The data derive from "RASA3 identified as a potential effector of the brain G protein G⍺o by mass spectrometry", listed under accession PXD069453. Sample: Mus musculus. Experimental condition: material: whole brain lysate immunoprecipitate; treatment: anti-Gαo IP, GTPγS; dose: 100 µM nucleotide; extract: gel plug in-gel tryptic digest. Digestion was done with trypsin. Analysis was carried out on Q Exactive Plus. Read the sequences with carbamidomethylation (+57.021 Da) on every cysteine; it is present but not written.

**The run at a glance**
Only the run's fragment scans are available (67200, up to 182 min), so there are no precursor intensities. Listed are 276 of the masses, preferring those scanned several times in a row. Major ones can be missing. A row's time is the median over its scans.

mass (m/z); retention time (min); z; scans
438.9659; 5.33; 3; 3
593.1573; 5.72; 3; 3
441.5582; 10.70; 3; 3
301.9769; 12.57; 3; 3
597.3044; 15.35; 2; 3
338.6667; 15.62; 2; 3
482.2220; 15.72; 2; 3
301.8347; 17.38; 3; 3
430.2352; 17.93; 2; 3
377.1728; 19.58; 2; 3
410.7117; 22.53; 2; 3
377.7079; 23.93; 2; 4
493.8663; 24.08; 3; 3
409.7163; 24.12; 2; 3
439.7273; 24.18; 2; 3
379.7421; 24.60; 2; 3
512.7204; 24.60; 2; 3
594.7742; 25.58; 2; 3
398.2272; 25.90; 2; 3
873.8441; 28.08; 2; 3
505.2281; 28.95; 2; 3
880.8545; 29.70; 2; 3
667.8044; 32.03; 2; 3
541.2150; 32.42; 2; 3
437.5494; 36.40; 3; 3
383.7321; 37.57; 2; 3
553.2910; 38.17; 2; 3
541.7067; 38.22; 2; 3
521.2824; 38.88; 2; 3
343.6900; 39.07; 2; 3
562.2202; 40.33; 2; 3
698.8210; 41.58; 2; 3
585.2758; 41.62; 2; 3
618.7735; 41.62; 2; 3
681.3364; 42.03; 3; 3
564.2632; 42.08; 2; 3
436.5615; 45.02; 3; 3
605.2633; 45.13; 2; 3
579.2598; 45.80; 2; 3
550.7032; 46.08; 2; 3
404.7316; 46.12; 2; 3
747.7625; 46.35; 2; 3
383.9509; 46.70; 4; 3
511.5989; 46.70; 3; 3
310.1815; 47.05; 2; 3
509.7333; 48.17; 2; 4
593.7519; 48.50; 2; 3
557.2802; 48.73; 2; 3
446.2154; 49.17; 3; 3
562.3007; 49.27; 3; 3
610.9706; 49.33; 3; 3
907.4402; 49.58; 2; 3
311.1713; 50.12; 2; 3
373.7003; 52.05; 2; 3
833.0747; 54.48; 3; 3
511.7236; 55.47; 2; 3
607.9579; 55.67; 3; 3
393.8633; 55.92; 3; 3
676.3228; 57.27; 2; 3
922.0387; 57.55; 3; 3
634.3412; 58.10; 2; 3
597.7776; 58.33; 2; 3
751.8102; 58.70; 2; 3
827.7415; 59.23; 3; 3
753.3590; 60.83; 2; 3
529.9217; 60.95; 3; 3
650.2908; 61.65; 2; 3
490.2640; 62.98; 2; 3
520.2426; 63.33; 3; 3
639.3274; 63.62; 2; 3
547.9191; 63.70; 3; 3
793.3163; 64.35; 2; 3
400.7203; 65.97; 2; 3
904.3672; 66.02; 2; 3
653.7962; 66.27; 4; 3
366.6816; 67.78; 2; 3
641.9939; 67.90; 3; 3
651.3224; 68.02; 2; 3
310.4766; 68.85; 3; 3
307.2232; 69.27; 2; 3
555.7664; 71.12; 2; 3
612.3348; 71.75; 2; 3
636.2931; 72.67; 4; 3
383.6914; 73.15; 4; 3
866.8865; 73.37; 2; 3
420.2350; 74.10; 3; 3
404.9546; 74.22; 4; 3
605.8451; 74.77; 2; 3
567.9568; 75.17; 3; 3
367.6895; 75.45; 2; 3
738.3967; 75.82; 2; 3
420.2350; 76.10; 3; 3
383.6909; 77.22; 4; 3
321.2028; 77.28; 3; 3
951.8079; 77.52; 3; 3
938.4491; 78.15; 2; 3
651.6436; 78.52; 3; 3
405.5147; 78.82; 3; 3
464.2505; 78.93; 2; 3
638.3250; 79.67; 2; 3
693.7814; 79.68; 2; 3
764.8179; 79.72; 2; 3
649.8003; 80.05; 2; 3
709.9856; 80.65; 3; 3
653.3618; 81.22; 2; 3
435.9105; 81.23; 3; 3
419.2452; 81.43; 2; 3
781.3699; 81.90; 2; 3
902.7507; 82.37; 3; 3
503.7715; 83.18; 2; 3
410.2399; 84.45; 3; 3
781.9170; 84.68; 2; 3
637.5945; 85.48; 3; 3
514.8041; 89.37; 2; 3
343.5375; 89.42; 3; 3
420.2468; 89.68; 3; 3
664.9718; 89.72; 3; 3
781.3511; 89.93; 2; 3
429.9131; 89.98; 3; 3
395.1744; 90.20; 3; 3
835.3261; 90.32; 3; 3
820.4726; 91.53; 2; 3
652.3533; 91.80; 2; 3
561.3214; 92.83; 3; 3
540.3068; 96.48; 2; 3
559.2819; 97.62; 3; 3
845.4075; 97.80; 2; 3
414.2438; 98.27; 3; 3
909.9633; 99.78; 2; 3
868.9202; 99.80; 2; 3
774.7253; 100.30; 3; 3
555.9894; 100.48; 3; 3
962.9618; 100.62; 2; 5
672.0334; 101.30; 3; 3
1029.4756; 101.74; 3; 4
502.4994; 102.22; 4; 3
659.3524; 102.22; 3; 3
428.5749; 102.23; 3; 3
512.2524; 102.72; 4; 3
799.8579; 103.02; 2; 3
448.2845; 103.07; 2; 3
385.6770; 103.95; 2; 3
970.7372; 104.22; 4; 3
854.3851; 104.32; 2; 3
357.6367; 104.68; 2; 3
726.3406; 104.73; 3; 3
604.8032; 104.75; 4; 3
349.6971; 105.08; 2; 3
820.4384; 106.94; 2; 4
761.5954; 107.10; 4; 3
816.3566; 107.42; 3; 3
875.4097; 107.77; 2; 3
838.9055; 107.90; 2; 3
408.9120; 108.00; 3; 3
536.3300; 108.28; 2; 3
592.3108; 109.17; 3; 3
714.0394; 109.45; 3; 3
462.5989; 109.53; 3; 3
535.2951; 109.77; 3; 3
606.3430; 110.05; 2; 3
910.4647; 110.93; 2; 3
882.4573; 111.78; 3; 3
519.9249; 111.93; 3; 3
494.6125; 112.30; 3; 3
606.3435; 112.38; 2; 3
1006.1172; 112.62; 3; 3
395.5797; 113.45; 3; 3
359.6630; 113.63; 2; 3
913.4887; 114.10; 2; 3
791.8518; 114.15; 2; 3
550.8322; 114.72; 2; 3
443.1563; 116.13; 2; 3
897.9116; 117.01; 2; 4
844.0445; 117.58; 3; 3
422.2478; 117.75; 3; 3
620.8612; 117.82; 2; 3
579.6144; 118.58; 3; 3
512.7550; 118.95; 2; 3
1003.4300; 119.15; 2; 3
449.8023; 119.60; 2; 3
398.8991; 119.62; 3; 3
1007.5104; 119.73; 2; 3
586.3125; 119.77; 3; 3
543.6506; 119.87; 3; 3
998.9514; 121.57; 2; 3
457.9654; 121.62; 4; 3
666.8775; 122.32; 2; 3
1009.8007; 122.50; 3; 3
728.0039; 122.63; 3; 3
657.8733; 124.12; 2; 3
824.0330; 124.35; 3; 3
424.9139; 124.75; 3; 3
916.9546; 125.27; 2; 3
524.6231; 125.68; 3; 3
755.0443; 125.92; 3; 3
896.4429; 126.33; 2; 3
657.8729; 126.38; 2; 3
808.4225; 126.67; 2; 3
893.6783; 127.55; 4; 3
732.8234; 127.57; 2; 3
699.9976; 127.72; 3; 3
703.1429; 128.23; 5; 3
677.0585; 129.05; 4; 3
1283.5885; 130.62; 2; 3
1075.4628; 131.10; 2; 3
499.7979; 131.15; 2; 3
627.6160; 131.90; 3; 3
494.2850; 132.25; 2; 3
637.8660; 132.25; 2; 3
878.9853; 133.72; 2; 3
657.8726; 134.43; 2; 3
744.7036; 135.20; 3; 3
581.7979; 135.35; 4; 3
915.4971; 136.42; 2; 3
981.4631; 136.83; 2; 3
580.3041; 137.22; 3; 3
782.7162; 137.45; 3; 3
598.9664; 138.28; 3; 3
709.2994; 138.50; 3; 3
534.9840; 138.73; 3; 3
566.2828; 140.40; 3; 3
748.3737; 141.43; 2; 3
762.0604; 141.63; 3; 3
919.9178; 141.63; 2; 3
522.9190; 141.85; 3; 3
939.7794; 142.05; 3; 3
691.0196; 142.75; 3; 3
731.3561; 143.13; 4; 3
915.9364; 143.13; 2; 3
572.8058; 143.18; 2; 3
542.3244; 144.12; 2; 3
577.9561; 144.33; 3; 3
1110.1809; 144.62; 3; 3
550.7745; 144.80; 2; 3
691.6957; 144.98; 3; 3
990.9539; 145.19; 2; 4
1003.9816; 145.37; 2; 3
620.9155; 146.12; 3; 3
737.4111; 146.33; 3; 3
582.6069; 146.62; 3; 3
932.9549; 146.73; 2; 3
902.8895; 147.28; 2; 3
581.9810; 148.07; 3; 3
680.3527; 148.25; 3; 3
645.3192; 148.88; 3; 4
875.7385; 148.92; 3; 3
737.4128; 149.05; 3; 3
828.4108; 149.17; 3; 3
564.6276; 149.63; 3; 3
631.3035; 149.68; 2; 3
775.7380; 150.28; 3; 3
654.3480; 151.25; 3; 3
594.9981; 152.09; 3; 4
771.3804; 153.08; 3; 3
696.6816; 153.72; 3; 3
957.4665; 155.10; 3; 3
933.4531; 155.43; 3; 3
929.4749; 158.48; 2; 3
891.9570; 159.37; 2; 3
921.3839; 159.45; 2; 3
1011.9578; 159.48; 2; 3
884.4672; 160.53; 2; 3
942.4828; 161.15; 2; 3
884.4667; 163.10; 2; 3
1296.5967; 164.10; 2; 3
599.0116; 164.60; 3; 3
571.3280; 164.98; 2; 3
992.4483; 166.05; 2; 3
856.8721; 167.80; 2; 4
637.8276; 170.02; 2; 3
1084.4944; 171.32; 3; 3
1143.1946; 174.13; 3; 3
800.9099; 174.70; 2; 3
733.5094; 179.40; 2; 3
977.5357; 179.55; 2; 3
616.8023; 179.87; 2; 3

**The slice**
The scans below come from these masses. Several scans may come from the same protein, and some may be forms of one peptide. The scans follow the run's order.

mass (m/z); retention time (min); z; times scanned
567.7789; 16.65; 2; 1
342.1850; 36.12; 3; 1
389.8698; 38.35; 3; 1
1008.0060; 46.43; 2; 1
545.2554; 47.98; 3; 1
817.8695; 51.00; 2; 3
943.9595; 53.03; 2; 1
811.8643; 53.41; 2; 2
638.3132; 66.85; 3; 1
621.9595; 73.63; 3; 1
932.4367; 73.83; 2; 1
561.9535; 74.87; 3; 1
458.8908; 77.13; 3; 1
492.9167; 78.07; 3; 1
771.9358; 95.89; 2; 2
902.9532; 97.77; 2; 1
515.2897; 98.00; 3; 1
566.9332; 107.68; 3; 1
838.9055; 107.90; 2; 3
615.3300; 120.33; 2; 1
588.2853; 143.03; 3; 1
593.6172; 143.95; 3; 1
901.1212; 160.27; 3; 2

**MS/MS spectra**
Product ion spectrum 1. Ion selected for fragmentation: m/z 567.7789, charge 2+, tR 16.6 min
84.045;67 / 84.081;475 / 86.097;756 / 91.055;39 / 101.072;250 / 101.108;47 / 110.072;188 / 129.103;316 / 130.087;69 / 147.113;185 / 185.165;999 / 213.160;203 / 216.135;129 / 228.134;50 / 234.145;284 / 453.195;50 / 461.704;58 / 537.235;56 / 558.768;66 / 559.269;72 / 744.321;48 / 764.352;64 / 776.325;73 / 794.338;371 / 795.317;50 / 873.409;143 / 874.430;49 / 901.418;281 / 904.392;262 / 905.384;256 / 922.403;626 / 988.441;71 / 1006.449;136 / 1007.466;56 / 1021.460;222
Annotated peaks: 185.17 -> a2 | 86.10 -> imm(L/I) | 922.40 -> y8 | 84.08 -> imm(K-17) | 794.34 -> y7 | 129.10 -> y1-18 | 234.15 -> y2 | 901.42 -> b8 | 904.39 -> y8-18 | 905.38 -> y8-17 | 101.07 -> imm(Q) | 1021.46 -> y9 | 213.16 -> b2 | 110.07 -> imm(H) | 147.11 -> y1 | 216.14 -> y2-18 | 776.33 -> y7-18 | 559.27 -> parent-17^2 | 988.44 -> b9 | 130.09 -> y1-17 | 84.05 -> imm(Q-17) | 558.77 -> parent-18^2 | 764.35 -> b7 | 461.70 -> y8^2 | 453.20 -> y8-17^2 | 228.13 -> int VQ | 101.11 -> imm(K)
Candidate: LVQEQGSHSK, carrying a sodium ion in place of a proton (+21.982 Da) at an undetermined site
Confidence: 0.90
Lower-ranked matches: nothing close

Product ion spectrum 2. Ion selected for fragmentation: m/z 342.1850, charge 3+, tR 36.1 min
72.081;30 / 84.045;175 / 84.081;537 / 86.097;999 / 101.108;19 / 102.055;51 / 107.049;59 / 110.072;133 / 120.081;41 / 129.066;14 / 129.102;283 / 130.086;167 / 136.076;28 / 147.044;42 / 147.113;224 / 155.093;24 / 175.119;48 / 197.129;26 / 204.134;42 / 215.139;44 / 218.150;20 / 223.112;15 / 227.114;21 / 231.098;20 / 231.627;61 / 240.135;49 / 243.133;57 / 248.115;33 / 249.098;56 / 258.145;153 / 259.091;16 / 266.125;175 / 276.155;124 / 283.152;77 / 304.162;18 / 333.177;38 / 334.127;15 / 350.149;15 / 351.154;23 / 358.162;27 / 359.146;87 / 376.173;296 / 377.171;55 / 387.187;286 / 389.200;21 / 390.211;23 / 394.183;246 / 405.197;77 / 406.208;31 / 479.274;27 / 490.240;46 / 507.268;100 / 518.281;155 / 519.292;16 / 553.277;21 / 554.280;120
Annotated peaks: 86.10 -> imm(L/I) | 84.08 -> imm(K-17) | 376.17 -> b3-18 | 387.19 -> y3-18 | 129.10 -> y1-18 | 394.18 -> b3 | 147.11 -> y1 | 266.13 -> b2 | 84.05 -> imm(E-18) | 130.09 -> y1-17 | 518.28 -> y4 | 258.15 -> y2-18 | 110.07 -> imm(H) | 276.16 -> y2 | 507.27 -> b4 | 405.20 -> y3 | 243.13 -> int LE | 249.10 -> b2-17 | 102.06 -> imm(E) | 490.24 -> b4-17 | 215.14 -> int LE-28 | 248.12 -> b2-18 | 479.27 -> a4 | 231.10 -> int EE-28 | 101.11 -> imm(K) | 259.09 -> int EE
Candidate: HQQLLEEK
Confidence: 0.99
Lower-ranked matches: nothing close

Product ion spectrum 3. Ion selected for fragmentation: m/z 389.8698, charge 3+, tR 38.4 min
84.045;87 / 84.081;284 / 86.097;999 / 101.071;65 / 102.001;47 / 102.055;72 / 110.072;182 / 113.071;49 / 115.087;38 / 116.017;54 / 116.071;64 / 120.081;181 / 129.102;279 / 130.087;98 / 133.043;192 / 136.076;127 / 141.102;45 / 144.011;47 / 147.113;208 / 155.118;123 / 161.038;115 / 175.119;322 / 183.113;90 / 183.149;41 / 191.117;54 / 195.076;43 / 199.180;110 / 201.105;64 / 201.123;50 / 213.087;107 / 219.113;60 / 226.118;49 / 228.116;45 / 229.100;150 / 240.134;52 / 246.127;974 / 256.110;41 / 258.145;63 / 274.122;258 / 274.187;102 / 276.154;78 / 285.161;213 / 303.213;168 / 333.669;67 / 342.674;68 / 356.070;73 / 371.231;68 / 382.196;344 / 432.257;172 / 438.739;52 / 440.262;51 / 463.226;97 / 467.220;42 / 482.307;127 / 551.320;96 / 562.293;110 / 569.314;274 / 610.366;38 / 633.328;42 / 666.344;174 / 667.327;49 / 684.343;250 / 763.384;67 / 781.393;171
Annotated peaks: 86.10 -> imm(L/I) | 246.13 -> a2 | 382.20 -> y6-18^2 | 175.12 -> y1 | 84.08 -> imm(K-17) | 569.31 -> y4 | 274.12 -> b2 | 684.34 -> y5 | 285.16 -> y4^2 | 133.04 -> a1 | 110.07 -> imm(H) | 432.26 -> y3 | 781.39 -> y6 | 303.21 -> y2 | 213.09 -> int PN[Deamidated] | 463.23 -> int IPN[Deamidated]H | 84.05 -> imm(E-18) | 276.15 -> y4-18^2 | 102.06 -> imm(E) | 342.67 -> y5^2 | 763.38 -> y6-18 | 333.67 -> y5-18^2 | 258.15 -> int EK | 438.74 -> y7-18^2 | 240.13 -> int EK-18 | 256.11 -> b2-18
Candidate: CIIPN[Deamidated]HEKR
Confidence: 0.99
Lower-ranked matches: nothing close

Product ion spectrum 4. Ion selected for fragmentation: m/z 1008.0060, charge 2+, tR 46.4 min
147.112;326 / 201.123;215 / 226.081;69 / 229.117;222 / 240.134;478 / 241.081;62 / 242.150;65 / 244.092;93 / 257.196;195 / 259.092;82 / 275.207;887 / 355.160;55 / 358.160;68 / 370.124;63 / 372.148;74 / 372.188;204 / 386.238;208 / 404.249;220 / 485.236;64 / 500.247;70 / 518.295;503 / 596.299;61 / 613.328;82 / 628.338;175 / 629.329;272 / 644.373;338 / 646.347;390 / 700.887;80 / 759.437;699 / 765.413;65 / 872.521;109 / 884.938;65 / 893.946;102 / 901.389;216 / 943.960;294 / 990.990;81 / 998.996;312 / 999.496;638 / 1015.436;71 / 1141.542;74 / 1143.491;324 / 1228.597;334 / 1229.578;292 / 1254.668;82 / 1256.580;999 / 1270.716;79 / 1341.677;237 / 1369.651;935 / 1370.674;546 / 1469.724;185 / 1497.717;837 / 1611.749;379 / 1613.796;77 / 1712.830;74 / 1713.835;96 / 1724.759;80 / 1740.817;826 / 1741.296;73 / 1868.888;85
Annotated peaks: 1256.58 -> b10 | 1369.65 -> b11 | 275.21 -> y2 | 1497.72 -> b12 | 1740.82 -> b14 | 759.44 -> y6 | 999.50 -> parent-17^2 | 518.30 -> y4 | 646.35 -> y5 | 1611.75 -> b13 | 147.11 -> y1 | 1143.49 -> b9 | 999.00 -> parent-18^2 | 629.33 -> y5-17 | 229.12 -> b2 | 404.25 -> y3 | 901.39 -> b7 | 201.12 -> a2 | 386.24 -> y3-18 | 372.19 -> int NEK | 257.20 -> y2-18 | 1469.72 -> a12 | 628.34 -> y5-18 | 872.52 -> y7 | 893.95 -> y14^2 | 244.09 -> int NE | 1868.89 -> b15 | 259.09 -> int EE | 1270.72 -> y10 | 372.15 -> int QNE | 1015.44 -> b8 | 500.25 -> int QNEK | 226.08 -> int NE-18 | 358.16 -> b3 | 242.15 -> int QI | 884.94 -> y14-18^2 | 485.24 -> int LQNE | 241.08 -> int EE-18
Candidate: VEEEEERNQILQNEKK
Confidence: 0.99
Lower-ranked matches: nothing close

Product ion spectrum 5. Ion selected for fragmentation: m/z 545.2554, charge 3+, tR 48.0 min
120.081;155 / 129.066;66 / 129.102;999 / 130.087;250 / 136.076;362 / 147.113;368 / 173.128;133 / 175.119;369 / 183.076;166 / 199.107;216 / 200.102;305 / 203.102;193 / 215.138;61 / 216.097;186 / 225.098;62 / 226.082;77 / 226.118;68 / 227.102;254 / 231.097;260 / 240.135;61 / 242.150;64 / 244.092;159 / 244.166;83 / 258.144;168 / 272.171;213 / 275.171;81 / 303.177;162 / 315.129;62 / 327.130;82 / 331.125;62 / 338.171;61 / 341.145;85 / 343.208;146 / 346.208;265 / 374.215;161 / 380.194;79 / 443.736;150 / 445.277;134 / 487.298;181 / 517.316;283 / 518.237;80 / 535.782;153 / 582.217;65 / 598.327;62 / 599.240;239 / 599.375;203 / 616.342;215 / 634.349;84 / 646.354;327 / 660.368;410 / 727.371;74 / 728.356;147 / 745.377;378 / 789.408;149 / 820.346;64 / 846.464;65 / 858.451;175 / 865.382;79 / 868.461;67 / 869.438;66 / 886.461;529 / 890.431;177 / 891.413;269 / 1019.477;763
Annotated peaks: 129.10 -> y1-18 | 886.46 -> y8 | 660.37 -> y6 | 147.11 -> y1 | 346.21 -> y3 | 130.09 -> y1-17 | 599.24 -> b6-18 | 216.10 -> b2 | 258.14 -> y2-17 | 443.74 -> y8^2 | 789.41 -> y7 | 445.28 -> y4 | 341.15 -> int PEN | 275.17 -> y2 | 868.46 -> y8-18 | 869.44 -> y8-17 | 315.13 -> int DQA | 331.13 -> b3
Candidate: NTDQASMPENTVAQK
Confidence: 0.99
Lower-ranked matches: nothing close

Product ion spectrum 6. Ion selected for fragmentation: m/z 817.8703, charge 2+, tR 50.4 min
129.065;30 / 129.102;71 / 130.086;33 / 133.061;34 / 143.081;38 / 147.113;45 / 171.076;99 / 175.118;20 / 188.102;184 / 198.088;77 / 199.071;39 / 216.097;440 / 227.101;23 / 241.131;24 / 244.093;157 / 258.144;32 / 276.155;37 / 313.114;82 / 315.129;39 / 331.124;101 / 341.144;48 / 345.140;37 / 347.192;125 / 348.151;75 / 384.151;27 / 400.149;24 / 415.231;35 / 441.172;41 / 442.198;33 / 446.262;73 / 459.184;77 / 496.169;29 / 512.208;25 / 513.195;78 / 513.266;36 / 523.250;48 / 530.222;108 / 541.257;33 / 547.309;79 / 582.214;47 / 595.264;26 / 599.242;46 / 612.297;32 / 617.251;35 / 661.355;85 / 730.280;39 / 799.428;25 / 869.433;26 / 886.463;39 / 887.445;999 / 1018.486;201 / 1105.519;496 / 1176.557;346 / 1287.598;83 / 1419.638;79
Against scan 5, the neutral mass is about 0.98 Da heavier. The peaks in common include scan 5's b2, b3 and y1. Moved by the same mass: scan 5's y2 to 276.16, y3 to 347.19, y4 to 446.26, y6 to 661.36, y8 to 887.45.
Annotated peaks: 887.45 -> y8 | 1105.52 -> y10 | 216.10 -> b2 | 1176.56 -> y11 | 1018.49 -> y9 | 188.10 -> a2 | 244.09 -> int DQ | 347.19 -> y3 | 530.22 -> b5 | 331.12 -> b3 | 661.36 -> y6 | 1287.60 -> y12-17 | 313.11 -> b3-18 | 547.31 -> y5 | 1419.64 -> y13 | 513.20 -> b5-17 | 198.09 -> b2-18 | 459.18 -> b4 | 446.26 -> y4 | 129.10 -> y1-18 | 341.14 -> int PEN | 599.24 -> b6-18 | 147.11 -> y1 | 441.17 -> b4-18 | 730.28 -> b7-18 | 199.07 -> b2-17 | 315.13 -> int DQA | 345.14 -> int TDQ | 276.16 -> y2 | 617.25 -> b6 | 541.26 -> int PENTV | 130.09 -> y1-17 | 612.30 -> int PENTVA | 258.14 -> y2-18 | 869.43 -> y8-18 | 512.21 -> b5-18 | 227.10 -> int PE
Candidate: NTDQASMPENTVAQ[Deamidated]K
Confidence: 0.99
Lower-ranked matches: nothing close

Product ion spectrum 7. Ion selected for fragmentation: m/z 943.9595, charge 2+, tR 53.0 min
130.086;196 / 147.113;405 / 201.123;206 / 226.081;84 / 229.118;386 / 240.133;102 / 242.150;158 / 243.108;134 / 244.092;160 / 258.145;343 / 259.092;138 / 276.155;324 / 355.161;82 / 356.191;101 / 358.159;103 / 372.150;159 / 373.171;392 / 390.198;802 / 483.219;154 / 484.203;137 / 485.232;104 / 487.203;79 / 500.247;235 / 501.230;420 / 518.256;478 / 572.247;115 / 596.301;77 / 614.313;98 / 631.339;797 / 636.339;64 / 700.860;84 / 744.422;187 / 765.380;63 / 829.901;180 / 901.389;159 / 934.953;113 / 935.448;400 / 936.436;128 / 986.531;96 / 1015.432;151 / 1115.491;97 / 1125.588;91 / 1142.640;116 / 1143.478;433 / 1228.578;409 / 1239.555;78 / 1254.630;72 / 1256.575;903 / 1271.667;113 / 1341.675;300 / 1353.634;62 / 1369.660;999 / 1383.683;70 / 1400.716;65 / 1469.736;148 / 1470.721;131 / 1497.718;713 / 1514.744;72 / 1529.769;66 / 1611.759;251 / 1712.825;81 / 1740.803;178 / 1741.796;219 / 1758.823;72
Compared with scan 4, this peptide measures about 128.09 Da lighter. The peaks in common include scan 4's b7, b8, b10, b11, b12, b13, b14 and y1. Shifted by that mass: that scan's y3 to 276.16 (y2 here), y4 to 390.20 (y3 here), y5 to 518.26 (y4 here), y6 to 631.34 (y5 here), y7 to 744.42 (y6 here).
Annotated peaks: 1369.66 -> b11 | 1256.58 -> b10 | 390.20 -> y3 | 631.34 -> y5 | 1497.72 -> b12 | 518.26 -> y4 | 501.23 -> y4-17 | 1228.58 -> a10 | 147.11 -> y1 | 935.45 -> parent-17^2 | 373.17 -> y3-17 | 229.12 -> b2 | 258.15 -> y2-18 | 276.16 -> y2 | 1611.76 -> b13 | 500.25 -> y4-18 | 1741.80 -> b14 13C | 201.12 -> a2 | 130.09 -> y1-17 | 744.42 -> y6 | 829.90 -> y13^2 | 1740.80 -> b14 | 244.09 -> int NE | 901.39 -> b7 | 372.15 -> int QNE | 242.15 -> int QI | 1015.43 -> b8 | 259.09 -> int EE | 243.11 -> int NQ | 572.25 -> b9^2 | 1271.67 -> y10 | 934.95 -> parent-18^2 | 485.23 -> int LQNE | 358.16 -> b3 | 356.19 -> int NQI | 614.31 -> y5-17 | 986.53 -> y8 | 700.86 -> y11^2 | 226.08 -> int NE-18 | 487.20 -> b4 | 1239.56 -> b10-17 | 1383.68 -> y11-17 | 1400.72 -> y11 | 636.34 -> y10^2 | 765.38 -> y12^2
Candidate: VEEEEERNQILQNEK
Confidence: 0.99
Lower-ranked matches: nothing close

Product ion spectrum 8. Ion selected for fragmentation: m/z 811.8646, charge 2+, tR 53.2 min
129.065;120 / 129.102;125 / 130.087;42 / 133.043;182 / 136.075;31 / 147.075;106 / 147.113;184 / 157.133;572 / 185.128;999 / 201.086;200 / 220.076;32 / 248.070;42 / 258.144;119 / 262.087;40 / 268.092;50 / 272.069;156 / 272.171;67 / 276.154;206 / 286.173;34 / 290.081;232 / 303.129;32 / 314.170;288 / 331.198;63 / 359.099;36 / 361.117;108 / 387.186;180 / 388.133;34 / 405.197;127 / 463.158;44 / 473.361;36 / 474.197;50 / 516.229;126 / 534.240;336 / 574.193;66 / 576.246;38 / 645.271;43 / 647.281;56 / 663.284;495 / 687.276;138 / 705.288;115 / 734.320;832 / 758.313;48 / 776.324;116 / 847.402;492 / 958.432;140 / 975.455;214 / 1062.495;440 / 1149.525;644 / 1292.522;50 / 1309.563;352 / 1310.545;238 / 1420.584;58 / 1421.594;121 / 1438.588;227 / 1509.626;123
Annotated peaks: 185.13 -> b2 | 734.32 -> y6 | 1149.53 -> y10 | 157.13 -> a2 | 663.28 -> y5 | 847.40 -> y7 | 1062.50 -> y9 | 1309.56 -> y11 | 534.24 -> y4 | 314.17 -> b3 | 290.08 -> int EC | 1438.59 -> y12 | 975.46 -> y8 | 276.15 -> y2 | 201.09 -> int AE | 147.11 -> y1 | 133.04 -> imm(C(cam)) | 387.19 -> y3-18 | 272.07 -> int EC-18 | 958.43 -> y8-17 | 405.20 -> y3 | 516.23 -> y4-18 | 129.10 -> y1-18 | 1509.63 -> y13 | 258.14 -> y2-18 | 776.32 -> b7 | 361.12 -> int AEC | 1420.58 -> y12-18 | 474.20 -> b4 | 1292.52 -> y11-17 | 758.31 -> b7-18 | 463.16 -> int CSSQ | 645.27 -> y5-18 | 130.09 -> y1-17 | 248.07 -> int CS | 262.09 -> int EC-28 | 388.13 -> int EEE | 286.17 -> a3 | 303.13 -> int SSQ | 220.08 -> int CS-28
Candidate: IAECSSQLAEEEEK
Confidence: 0.99
Lower-ranked matches: nothing close

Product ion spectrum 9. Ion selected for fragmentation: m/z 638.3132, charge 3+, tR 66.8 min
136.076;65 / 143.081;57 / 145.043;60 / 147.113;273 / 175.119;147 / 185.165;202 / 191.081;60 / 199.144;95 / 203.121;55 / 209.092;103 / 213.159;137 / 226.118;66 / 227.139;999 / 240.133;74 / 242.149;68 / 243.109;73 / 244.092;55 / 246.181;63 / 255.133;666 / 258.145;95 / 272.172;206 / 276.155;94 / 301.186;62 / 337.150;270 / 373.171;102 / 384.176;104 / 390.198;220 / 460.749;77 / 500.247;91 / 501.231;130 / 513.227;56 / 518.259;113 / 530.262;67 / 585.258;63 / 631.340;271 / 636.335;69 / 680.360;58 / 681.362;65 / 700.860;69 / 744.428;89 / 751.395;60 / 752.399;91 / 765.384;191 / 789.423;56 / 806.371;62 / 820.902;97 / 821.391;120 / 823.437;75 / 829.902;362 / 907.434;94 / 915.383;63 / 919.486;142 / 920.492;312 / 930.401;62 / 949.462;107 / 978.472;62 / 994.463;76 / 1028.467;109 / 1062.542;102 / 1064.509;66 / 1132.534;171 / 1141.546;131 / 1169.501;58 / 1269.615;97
Compared with scan 7, the neutral mass is about 26.01 Da heavier. Recurring here: that scan's y3, y4, y5, y6, y10^2, y11^2, y12^2 and y13^2. Shifted by that mass, divided by the ion's charge: that scan's b2 to 255.13, b3 to 384.18, b9^2 to 585.26.
Annotated peaks: 227.14 -> a2 | 255.13 -> b2 | 829.90 -> y13^2 | 147.11 -> y1 | 631.34 -> y5 | 390.20 -> y3 | 765.38 -> y12^2 | 501.23 -> y4-17 | 821.39 -> y13-17^2 | 518.26 -> y4 | 384.18 -> b3 | 373.17 -> y3-17 | 820.90 -> y13-18^2 | 258.15 -> y2-18 | 276.16 -> y2 | 500.25 -> y4-18 | 744.43 -> y6 | 243.11 -> int NQ | 636.34 -> y10^2 | 700.86 -> y11^2 | 242.15 -> int QI | 585.26 -> b9^2 | 1169.50 -> b9 | 244.09 -> int NE
Candidate: [Delta:H(2)C(2)]-VEEEEERNQILQNEK
Confidence: 0.55
Lower-ranked matches: nothing close

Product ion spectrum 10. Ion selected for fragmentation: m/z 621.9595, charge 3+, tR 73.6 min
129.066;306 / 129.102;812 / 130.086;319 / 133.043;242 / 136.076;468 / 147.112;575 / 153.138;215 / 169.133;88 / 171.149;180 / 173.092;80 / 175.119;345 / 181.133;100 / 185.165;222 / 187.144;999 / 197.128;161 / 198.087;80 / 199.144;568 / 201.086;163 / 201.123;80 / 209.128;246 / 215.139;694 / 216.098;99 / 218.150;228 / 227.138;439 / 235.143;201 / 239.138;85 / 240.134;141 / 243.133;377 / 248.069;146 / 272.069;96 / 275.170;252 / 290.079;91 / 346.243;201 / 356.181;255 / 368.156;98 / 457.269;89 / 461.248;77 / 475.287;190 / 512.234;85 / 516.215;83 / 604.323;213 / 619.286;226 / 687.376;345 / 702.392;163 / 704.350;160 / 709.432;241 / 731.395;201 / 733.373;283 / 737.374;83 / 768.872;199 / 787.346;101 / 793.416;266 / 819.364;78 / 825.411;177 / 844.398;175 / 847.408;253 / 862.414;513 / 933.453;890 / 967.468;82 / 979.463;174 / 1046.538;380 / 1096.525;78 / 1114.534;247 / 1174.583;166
Annotated peaks: 933.45 -> y8 | 129.10 -> y1-18 | 147.11 -> y1 | 199.14 -> a2 | 862.41 -> y7 | 227.14 -> b2 | 1046.54 -> y9 | 130.09 -> y1-17 | 733.37 -> y6 | 356.18 -> b3 | 209.13 -> b2-18 | 133.04 -> imm(C(cam)) | 218.15 -> y2 | 604.32 -> y5 | 346.24 -> y3 | 475.29 -> y4 | 844.40 -> y7-18 | 1174.58 -> y10 | 457.27 -> y4-18 | 516.22 -> b4 | 201.12 -> y2-17 | 819.36 -> y14^2
Candidate: [Acetyl]-IAECSSQLAEEEEKAK
Confidence: 0.85
Lower-ranked matches: nothing close

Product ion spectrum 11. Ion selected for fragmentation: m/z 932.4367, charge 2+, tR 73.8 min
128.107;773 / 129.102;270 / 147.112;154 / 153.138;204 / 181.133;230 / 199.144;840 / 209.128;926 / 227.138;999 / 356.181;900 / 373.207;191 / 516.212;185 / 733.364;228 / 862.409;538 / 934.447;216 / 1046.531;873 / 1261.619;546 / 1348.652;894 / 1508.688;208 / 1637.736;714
Same neutral mass as scan 10, in a different charge state and at about the same time. The peaks in common include that scan's b2, b3, b4, y1, y6, y7 and y9.
Annotated peaks: 227.14 -> b2 | 209.13 -> b2-18 | 356.18 -> b3 | 1348.65 -> y12 | 1046.53 -> y9 | 199.14 -> a2 | 128.11 -> a1 | 1637.74 -> y14 | 1261.62 -> y11 | 862.41 -> y7 | 129.10 -> y1-18 | 733.36 -> y6 | 1508.69 -> y13 | 516.21 -> b4 | 147.11 -> y1
Candidate: [Acetyl]-IAECSSQLAEEEEKAK
Confidence: 0.85
Lower-ranked matches: nothing close

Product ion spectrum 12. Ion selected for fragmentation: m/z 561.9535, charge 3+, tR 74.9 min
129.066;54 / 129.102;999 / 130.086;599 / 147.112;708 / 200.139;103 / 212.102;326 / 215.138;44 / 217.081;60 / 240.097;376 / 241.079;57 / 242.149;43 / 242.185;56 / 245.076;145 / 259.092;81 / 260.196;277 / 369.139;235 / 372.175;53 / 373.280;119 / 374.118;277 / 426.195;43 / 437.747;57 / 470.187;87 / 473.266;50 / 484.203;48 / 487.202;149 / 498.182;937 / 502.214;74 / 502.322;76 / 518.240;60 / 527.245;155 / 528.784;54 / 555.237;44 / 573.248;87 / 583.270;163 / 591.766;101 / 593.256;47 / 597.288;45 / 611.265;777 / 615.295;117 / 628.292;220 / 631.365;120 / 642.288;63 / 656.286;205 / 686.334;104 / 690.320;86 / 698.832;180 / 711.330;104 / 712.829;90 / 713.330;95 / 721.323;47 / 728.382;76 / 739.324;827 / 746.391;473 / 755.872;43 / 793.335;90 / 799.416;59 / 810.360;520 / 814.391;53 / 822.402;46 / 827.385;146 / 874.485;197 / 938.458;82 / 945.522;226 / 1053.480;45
Annotated peaks: 129.10 -> y1-18 | 498.18 -> b4 | 739.32 -> b6 | 611.27 -> b5 | 147.11 -> y1 | 130.09 -> y1-17 | 810.36 -> b7 | 746.39 -> y6 | 240.10 -> b2-18 | 260.20 -> y2 | 374.12 -> int DEE | 369.14 -> b3 | 945.52 -> y8 | 656.29 -> b11^2 | 874.49 -> y7 | 583.27 -> a5 | 527.25 -> b9^2 | 487.20 -> int DEEL | 245.08 -> int DE | 631.37 -> y5 | 373.28 -> y3 | 711.33 -> a6 | 200.14 -> int AK | 591.77 -> b10^2 | 713.33 -> b12^2 13C | 712.83 -> b12^2 | 793.34 -> b7-17 | 470.19 -> a4 | 938.46 -> b8 | 259.09 -> int EE | 502.32 -> y4 | 728.38 -> y6-18 | 502.21 -> int KDEE | 217.08 -> int DE-28 | 518.24 -> b9-18^2 | 241.08 -> b2-17 | 437.75 -> y7^2 | 242.19 -> y2-18 | 528.78 -> y9-17^2 | 372.18 -> int EEL | 473.27 -> y8^2 | 593.26 -> b5-18 | 1053.48 -> b9 | 242.15 -> int LQ
Candidate: QEE[Dehydrated]ELQAKDEELLK
Confidence: 0.45
Lower-ranked matches: QEEE[Dehydrated]LQAKDEELLK, probability 0.35; QE[Dehydrated]EELQAKDEELLK, probability 0.10

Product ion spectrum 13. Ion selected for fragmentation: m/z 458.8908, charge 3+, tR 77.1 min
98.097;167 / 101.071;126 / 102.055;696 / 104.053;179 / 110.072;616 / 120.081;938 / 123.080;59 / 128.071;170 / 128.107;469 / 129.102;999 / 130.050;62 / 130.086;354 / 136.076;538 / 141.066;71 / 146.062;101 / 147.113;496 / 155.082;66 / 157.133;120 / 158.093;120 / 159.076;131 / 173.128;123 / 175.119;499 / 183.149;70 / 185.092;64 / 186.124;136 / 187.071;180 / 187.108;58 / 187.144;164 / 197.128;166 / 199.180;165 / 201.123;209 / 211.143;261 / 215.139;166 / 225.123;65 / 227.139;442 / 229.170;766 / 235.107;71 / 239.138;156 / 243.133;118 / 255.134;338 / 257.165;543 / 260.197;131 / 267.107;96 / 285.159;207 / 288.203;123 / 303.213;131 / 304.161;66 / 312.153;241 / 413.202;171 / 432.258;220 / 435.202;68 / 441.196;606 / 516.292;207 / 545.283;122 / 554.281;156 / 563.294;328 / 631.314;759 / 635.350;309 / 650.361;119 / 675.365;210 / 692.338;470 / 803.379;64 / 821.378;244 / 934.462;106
Annotated peaks: 129.10 -> y1-18 | 102.06 -> imm(E) | 441.20 -> b4 | 147.11 -> y1 | 692.34 -> y5 | 227.14 -> a2 | 130.09 -> y1-17 | 255.13 -> b2 | 563.29 -> y4 | 821.38 -> y6 | 312.15 -> b3 | 432.26 -> y3 | 104.05 -> imm(M) | 413.20 -> a4 | 98.10 -> a1 | 554.28 -> b5 | 303.21 -> y2 | 545.28 -> y4-18 | 934.46 -> y7
Candidate: [Delta:H(2)C(2)]-VEGELEEMERK
Confidence: 0.90
Lower-ranked matches: nothing close

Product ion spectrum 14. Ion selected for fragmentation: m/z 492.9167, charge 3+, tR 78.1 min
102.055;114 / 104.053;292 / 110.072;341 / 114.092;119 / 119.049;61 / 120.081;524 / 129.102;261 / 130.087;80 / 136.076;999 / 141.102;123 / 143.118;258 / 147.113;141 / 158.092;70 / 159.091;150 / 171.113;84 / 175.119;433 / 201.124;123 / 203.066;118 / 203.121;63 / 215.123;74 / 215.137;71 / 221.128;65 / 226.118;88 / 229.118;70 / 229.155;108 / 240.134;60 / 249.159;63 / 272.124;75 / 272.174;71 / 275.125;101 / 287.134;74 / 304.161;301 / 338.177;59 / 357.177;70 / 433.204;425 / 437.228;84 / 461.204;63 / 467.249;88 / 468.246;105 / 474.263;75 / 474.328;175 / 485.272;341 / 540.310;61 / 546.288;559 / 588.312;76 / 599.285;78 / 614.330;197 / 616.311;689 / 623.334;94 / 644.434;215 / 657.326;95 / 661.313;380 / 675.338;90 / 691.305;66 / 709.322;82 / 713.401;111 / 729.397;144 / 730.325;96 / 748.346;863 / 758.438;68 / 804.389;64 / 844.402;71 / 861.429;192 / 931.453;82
Annotated peaks: 748.35 -> y6 | 616.31 -> b5 | 546.29 -> y4 | 120.08 -> b2-18^2 | 175.12 -> y1 | 433.20 -> y3 | 661.31 -> y5 | 485.27 -> b4 | 304.16 -> y2 | 104.05 -> imm(M) | 861.43 -> y7 | 729.40 -> b6 | 201.12 -> int IS | 203.07 -> int SD | 102.06 -> imm(E) | 468.25 -> b4-17 | 931.45 -> b8 | 599.29 -> b5-17 | 287.13 -> y2-17 | 844.40 -> y7-17 | 229.12 -> int EV | 357.18 -> int QEV | 158.09 -> y1-17 | 240.13 -> b2-17
Candidate: KQEVMISDLEER
Confidence: 0.99
Lower-ranked matches: nothing close

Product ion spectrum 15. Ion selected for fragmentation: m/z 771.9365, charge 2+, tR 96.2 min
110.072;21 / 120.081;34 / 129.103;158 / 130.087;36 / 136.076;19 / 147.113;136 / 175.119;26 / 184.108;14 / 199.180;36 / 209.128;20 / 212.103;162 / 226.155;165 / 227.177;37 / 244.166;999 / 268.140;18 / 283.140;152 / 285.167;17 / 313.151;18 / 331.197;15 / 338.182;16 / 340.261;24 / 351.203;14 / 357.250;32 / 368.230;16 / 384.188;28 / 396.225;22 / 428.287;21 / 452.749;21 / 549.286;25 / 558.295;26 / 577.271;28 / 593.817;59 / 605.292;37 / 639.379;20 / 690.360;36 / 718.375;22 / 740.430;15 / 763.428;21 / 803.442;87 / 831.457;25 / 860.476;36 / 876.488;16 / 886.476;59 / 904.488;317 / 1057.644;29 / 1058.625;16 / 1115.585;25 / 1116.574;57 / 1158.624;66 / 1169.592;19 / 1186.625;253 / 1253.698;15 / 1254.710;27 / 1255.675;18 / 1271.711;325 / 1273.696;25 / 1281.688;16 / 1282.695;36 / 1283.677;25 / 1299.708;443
Annotated peaks: 244.17 -> y2 | 1299.71 -> b11 | 1271.71 -> a11 | 904.49 -> b7 | 1186.63 -> b10 | 226.16 -> y2-18 | 212.10 -> int PN | 129.10 -> y1-18 | 283.14 -> int PNA | 147.11 -> y1 | 803.44 -> b6 | 1158.62 -> a10 | 593.82 -> b10^2 | 886.48 -> b7-18 | 227.18 -> int IL | 199.18 -> int IL-28 | 690.36 -> b5 | 130.09 -> y1-17 | 357.25 -> y3 | 384.19 -> int TPNA | 577.27 -> b4 | 558.30 -> b9^2 | 1115.59 -> b9 | 549.29 -> b9-18^2 | 396.23 -> int PNAI | 452.75 -> b7^2 | 763.43 -> parent-17^2 | 428.29 -> y4 | 639.38 -> y6 | 136.08 -> imm(Y) | 1169.59 -> b10-17 | 313.15 -> int TPN | 268.14 -> b2-17 | 285.17 -> b2 | 876.49 -> a7 | 1281.69 -> b11-18 | 740.43 -> y7 | 184.11 -> int PN-28
Candidate: QRYEILTPNAIPK
Confidence: 0.99
Lower-ranked matches: nothing close

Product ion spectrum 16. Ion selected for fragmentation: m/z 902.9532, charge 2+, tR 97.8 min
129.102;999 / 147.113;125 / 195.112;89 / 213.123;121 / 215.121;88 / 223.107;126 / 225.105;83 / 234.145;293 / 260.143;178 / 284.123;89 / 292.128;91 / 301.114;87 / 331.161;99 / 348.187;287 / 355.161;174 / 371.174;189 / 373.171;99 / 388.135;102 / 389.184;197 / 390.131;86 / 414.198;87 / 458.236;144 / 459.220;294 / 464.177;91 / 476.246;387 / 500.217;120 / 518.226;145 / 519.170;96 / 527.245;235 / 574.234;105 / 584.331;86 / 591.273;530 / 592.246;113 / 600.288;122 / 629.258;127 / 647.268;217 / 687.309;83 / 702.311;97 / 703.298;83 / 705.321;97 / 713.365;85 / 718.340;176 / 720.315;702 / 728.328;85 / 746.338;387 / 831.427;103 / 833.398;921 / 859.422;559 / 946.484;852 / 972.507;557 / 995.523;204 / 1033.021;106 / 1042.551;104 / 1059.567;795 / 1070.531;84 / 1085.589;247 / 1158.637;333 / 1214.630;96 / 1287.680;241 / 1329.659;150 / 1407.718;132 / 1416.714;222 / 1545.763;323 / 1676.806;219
Annotated peaks: 129.10 -> y1-18 | 833.40 -> y7 | 946.48 -> y8 | 1059.57 -> y9 | 720.32 -> y6 | 859.42 -> b7 | 972.51 -> b8 | 591.27 -> y5 | 746.34 -> b6 | 476.25 -> y4 | 1158.64 -> y10 | 1545.76 -> y13 | 459.22 -> y4-17 | 234.15 -> y2 | 348.19 -> y3 | 1085.59 -> b9 | 1287.68 -> y11 | 1416.71 -> y12 | 1676.81 -> y14 | 647.27 -> b5 | 389.18 -> b3 | 371.17 -> b3-18 | 260.14 -> b2 | 718.34 -> a6 | 1329.66 -> b11 | 518.23 -> b4 | 458.24 -> y4-18 | 629.26 -> b5-18 | 147.11 -> y1 | 500.22 -> b4-18 | 831.43 -> a7 | 388.14 -> int EEE | 331.16 -> y3-17 | 702.31 -> y6-18 | 1214.63 -> b10 | 390.13 -> int MEE | 728.33 -> b6-18
Candidate: KMEEEVLLLEDQNSK
Confidence: 0.99
Lower-ranked matches: nothing close

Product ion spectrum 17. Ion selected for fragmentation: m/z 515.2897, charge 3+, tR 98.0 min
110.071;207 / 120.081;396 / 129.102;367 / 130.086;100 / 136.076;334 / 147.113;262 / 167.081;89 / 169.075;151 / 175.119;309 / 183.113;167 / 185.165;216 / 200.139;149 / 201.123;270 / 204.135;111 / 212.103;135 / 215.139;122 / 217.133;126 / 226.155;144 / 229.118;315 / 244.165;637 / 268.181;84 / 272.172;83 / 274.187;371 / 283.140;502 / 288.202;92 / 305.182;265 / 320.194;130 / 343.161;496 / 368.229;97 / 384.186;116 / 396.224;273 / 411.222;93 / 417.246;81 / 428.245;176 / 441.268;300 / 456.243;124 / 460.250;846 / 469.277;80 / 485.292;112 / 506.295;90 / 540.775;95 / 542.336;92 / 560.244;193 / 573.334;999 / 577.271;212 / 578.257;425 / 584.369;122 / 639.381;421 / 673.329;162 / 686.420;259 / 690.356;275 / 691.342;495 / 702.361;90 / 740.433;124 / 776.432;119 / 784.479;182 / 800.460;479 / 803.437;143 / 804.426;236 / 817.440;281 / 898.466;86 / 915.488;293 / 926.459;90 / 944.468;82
Against scan 15, the neutral mass is about 0.99 Da heavier. The peaks in common include that scan's y1, y2, y6 and y7. Shifted by that mass: scan 15's b4 to 578.26, b5 to 691.34, b6 to 804.43.
Annotated peaks: 244.17 -> y2 | 283.14 -> int PNA | 691.34 -> b5 | 578.26 -> b4 | 639.38 -> y6 | 129.10 -> y1-18 | 136.08 -> imm(Y) | 396.22 -> int PNAI | 147.11 -> y1 | 804.43 -> b6 | 560.24 -> b4-18 | 673.33 -> b5-18 | 226.16 -> y2-18 | 320.19 -> y6^2 | 740.43 -> y7 | 776.43 -> a6 | 384.19 -> int TPNA | 130.09 -> y1-17 | 542.34 -> y5
Candidate: Q[Deamidated]RYEILTPNAIPK
Confidence: 0.98
Lower-ranked matches: nothing close

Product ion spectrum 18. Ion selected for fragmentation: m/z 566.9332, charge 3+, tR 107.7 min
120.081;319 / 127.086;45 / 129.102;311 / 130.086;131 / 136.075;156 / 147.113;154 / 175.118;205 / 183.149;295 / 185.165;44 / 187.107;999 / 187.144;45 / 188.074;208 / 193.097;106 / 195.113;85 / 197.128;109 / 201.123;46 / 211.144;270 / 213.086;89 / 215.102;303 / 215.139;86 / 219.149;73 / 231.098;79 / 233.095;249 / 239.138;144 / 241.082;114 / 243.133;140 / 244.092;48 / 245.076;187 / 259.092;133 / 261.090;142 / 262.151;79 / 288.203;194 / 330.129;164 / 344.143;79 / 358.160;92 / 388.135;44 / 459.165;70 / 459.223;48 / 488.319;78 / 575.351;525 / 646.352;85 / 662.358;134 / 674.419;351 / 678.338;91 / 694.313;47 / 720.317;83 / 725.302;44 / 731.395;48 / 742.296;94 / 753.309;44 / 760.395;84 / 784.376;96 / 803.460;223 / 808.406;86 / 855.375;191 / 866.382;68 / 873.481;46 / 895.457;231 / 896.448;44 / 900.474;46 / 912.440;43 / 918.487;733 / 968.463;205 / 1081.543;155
Annotated peaks: 129.10 -> y1-18 | 233.10 -> a2 | 968.46 -> y8 | 855.38 -> y7 | 1081.54 -> y9 | 147.11 -> y1 | 261.09 -> b2 | 130.09 -> y1-17 | 784.38 -> y13^2 | 742.30 -> y6 | 459.22 -> y4-17
Candidate: MEEEVLLLEDQNSK and a sodium ion in place of a proton (+21.982 Da), position not fixed by the fragments
Confidence: 0.40
Lower-ranked matches: nothing close

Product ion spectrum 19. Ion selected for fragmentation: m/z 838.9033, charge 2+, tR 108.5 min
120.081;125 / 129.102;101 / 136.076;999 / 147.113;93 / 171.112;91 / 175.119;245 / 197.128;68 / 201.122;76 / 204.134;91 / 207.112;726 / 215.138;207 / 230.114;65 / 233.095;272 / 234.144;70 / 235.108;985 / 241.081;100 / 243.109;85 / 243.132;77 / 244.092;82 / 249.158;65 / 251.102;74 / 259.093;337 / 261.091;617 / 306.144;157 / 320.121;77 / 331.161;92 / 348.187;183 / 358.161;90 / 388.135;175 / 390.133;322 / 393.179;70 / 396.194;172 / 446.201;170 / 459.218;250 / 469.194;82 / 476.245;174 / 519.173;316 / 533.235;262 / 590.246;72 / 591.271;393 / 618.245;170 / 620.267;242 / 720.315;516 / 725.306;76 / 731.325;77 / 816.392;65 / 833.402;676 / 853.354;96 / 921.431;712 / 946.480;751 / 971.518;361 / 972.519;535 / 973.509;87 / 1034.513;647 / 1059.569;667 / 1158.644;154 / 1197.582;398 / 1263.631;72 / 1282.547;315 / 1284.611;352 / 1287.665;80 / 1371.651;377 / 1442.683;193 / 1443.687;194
Relative to scan 16, the neutral mass is about 128.10 Da lighter. Recurring here: that scan's y4, y5, y6, y7, y8, y9, y10 and y11. Moved by the same mass: scan 16's b3 to 261.09 (b2 here), b4 to 390.13 (b3 here), b5 to 519.17 (b4 here), b6 to 618.25 (b5 here), b7 to 731.33 (b6 here).
Annotated peaks: 946.48 -> y8 | 833.40 -> y7 | 1059.57 -> y9 | 261.09 -> b2 | 720.32 -> y6 | 591.27 -> y5 | 390.13 -> b3 | 519.17 -> b4 | 233.10 -> a2 | 459.22 -> y4-17 | 348.19 -> y3 | 388.14 -> int EEE | 476.25 -> y4 | 618.25 -> b5 | 1158.64 -> y10 | 129.10 -> y1-18 | 147.11 -> y1 | 331.16 -> y3-17 | 358.16 -> int EEV | 1287.67 -> y11 | 731.33 -> b6 | 590.25 -> a5 | 234.14 -> y2
Candidate: MEEEVLLLEDQNSK
Confidence: 0.99
Lower-ranked matches: nothing close

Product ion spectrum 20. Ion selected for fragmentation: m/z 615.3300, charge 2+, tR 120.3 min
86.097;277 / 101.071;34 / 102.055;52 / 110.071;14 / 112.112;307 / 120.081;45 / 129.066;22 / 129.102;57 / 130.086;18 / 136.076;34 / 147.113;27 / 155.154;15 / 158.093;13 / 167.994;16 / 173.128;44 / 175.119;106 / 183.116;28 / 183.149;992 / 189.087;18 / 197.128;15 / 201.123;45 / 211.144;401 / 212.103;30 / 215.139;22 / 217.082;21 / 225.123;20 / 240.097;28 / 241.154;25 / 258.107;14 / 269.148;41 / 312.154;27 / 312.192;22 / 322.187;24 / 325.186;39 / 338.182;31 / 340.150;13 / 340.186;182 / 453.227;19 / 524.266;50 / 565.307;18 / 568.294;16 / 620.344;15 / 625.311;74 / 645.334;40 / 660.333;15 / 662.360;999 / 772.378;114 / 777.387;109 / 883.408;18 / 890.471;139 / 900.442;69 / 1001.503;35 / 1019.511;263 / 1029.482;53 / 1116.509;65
Annotated peaks: 662.36 -> y5 | 183.15 -> a2 | 211.14 -> b2 | 86.10 -> imm(L/I) | 1019.51 -> y8 | 340.19 -> b3 | 890.47 -> y7 | 777.39 -> y6 | 175.12 -> y1 | 102.06 -> imm(E) | 645.33 -> y5-17 | 325.19 -> int PNL | 1001.50 -> y8-18 | 136.08 -> imm(Y) | 338.18 -> y2 | 212.10 -> int PN | 312.19 -> a3 | 565.31 -> y4 | 568.29 -> b5 | 158.09 -> y1-17
Candidate: [Delta:H(2)C(2)]-ALELDPNLYR
Confidence: 0.85
Lower-ranked matches: nothing close

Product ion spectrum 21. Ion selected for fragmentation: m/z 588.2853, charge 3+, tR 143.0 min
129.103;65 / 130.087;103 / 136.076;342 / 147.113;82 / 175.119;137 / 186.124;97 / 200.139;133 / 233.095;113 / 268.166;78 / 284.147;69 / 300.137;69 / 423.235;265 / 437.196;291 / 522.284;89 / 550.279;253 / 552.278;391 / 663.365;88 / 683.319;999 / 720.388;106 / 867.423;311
Annotated peaks: 683.32 -> y5 | 552.28 -> y4 | 867.42 -> b7 | 437.20 -> b3 | 423.24 -> y3 | 550.28 -> b4 | 175.12 -> y1 | 720.39 -> b6 | 522.28 -> a4 | 663.37 -> b5 | 300.14 -> b2
Candidate: [Delta:H(2)C(2)]-LCHLLGM[Oxidation]NVMEFTR
Confidence: 0.90
Lower-ranked matches: nothing close

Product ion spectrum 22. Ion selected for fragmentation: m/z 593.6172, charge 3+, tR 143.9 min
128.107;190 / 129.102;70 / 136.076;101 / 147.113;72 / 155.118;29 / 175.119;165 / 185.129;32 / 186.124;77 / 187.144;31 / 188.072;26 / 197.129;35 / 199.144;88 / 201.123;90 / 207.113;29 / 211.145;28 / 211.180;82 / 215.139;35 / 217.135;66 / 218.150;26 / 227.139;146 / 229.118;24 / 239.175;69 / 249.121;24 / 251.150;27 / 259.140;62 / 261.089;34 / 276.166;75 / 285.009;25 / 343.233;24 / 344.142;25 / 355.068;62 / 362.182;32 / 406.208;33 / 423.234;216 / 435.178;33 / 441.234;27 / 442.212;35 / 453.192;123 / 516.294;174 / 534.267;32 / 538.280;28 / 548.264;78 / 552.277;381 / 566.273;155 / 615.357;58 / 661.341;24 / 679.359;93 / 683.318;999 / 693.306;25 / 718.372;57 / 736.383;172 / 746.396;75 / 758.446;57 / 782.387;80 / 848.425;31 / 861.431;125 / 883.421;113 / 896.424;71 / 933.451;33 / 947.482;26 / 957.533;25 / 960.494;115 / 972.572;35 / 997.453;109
Compared with scan 21, the neutral mass is about 16.00 Da heavier. The peaks in common include that scan's y1, y3, y4 and y5. Shifted by that mass: scan 21's b3 to 453.19, b4 to 566.27, b5 to 679.36, b6 to 736.38, b7 to 883.42.
Annotated peaks: 683.32 -> y5 | 552.28 -> y4 | 423.23 -> y3 | 128.11 -> a1 | 736.38 -> b6 | 175.12 -> y1 | 566.27 -> b4 | 453.19 -> b3 | 883.42 -> b7 | 997.45 -> b8 | 679.36 -> b5 | 782.39 -> y6 | 548.26 -> b4-18 | 276.17 -> y2 | 896.42 -> y7 | 259.14 -> y2-17 | 718.37 -> b6-18 | 442.21 -> b7^2 | 261.09 -> int ME | 406.21 -> y3-17 | 435.18 -> b3-18 | 534.27 -> y4-18 | 538.28 -> a4 | 251.15 -> int HL | 661.34 -> b5-18 | 249.12 -> int FT
Candidate: [Acetyl]-LCHLLGM[Oxidation]NVMEFTR
Confidence: 0.85
Lower-ranked matches: nothing close

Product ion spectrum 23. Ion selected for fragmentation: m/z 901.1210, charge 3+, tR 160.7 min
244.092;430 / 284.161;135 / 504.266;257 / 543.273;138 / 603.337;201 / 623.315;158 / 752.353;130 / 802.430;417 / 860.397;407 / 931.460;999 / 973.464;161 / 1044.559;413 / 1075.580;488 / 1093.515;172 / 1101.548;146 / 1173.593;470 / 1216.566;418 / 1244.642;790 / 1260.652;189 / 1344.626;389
Annotated peaks: 931.46 -> y8 | 1244.64 -> y11 | 1173.59 -> y10 | 244.09 -> int QD | 1216.57 -> b11 | 802.43 -> y7 | 1044.56 -> y9 | 860.40 -> b8 | 1344.63 -> b12 | 504.27 -> y4 | 603.34 -> y5 | 1101.55 -> b10 | 543.27 -> b5
Candidate: KLDGETTDLQDQIAELQ[Deamidated]AQVDELK
Confidence: 0.98
Lower-ranked matches: nothing close

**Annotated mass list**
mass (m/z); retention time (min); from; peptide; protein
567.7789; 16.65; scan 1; LVQEQGSHSK and a sodium ion in place of a proton (+21.982 Da), position not fixed by the fragments; Myh10
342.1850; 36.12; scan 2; HQQLLEEK; Myh10
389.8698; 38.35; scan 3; CIIPN[Deamidated]HEKR; Myh10 (or a close relative)
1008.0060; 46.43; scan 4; VEEEEERNQILQNEKK; Myh10
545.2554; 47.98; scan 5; NTDQASMPENTVAQK; Myh10
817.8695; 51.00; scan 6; NTDQASMPENTVAQ[Deamidated]K; Myh10
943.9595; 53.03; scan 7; VEEEEERNQILQNEK; Myh10
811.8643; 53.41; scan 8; IAECSSQLAEEEEK; Myh10
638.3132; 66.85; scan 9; [Delta:H(2)C(2)]-VEEEEERNQILQNEK (uncertain); Myh10, if the peptide is right
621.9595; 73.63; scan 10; [Acetyl]-IAECSSQLAEEEEKAK; Myh10
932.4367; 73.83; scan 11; [Acetyl]-IAECSSQLAEEEEKAK; Myh10
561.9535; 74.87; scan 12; QEE[Dehydrated]ELQAKDEELLK (site uncertain); Myh10
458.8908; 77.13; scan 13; [Delta:H(2)C(2)]-VEGELEEMERK; Myh10
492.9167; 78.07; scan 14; KQEVMISDLEER; Myh10
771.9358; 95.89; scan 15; QRYEILTPNAIPK; Myh10 (or a close relative)
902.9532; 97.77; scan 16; KMEEEVLLLEDQNSK; Myh10
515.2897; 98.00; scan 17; Q[Deamidated]RYEILTPNAIPK; Myh10 (or a close relative)
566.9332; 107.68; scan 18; MEEEVLLLEDQNSK with a sodium ion in place of a proton (+21.982 Da) (unlocalised) (only a guess); Myh10, if the peptide is right
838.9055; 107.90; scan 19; MEEEVLLLEDQNSK; Myh10
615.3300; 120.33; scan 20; [Delta:H(2)C(2)]-ALELDPNLYR; Myh10 (or a close relative)
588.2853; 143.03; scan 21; [Delta:H(2)C(2)]-LCHLLGM[Oxidation]NVMEFTR; Myh10
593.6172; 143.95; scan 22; [Acetyl]-LCHLLGM[Oxidation]NVMEFTR; Myh10
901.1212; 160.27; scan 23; KLDGETTDLQDQIAELQ[Deamidated]AQVDELK; Myh10

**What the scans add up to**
- Scans 1, 2, 3, 4, 5, 6, 7, 8, 10, 11, 12, 13, 14, 15, 16, 17, 19, 20, 21, 22 and 23: 17 peptides of Myosin-10 (Myh10, Q61879). These scans cover residues 366-394, 553-562, 678-686, 726-738, 753-762, 850-863, 871-889, 931-946, 982-996, 1008-1023, 1031-1042 and 1059-1082 of its 1976 residues. 3 of the peptides could also come from a close relative. Scans 9 and 18 may belong here too.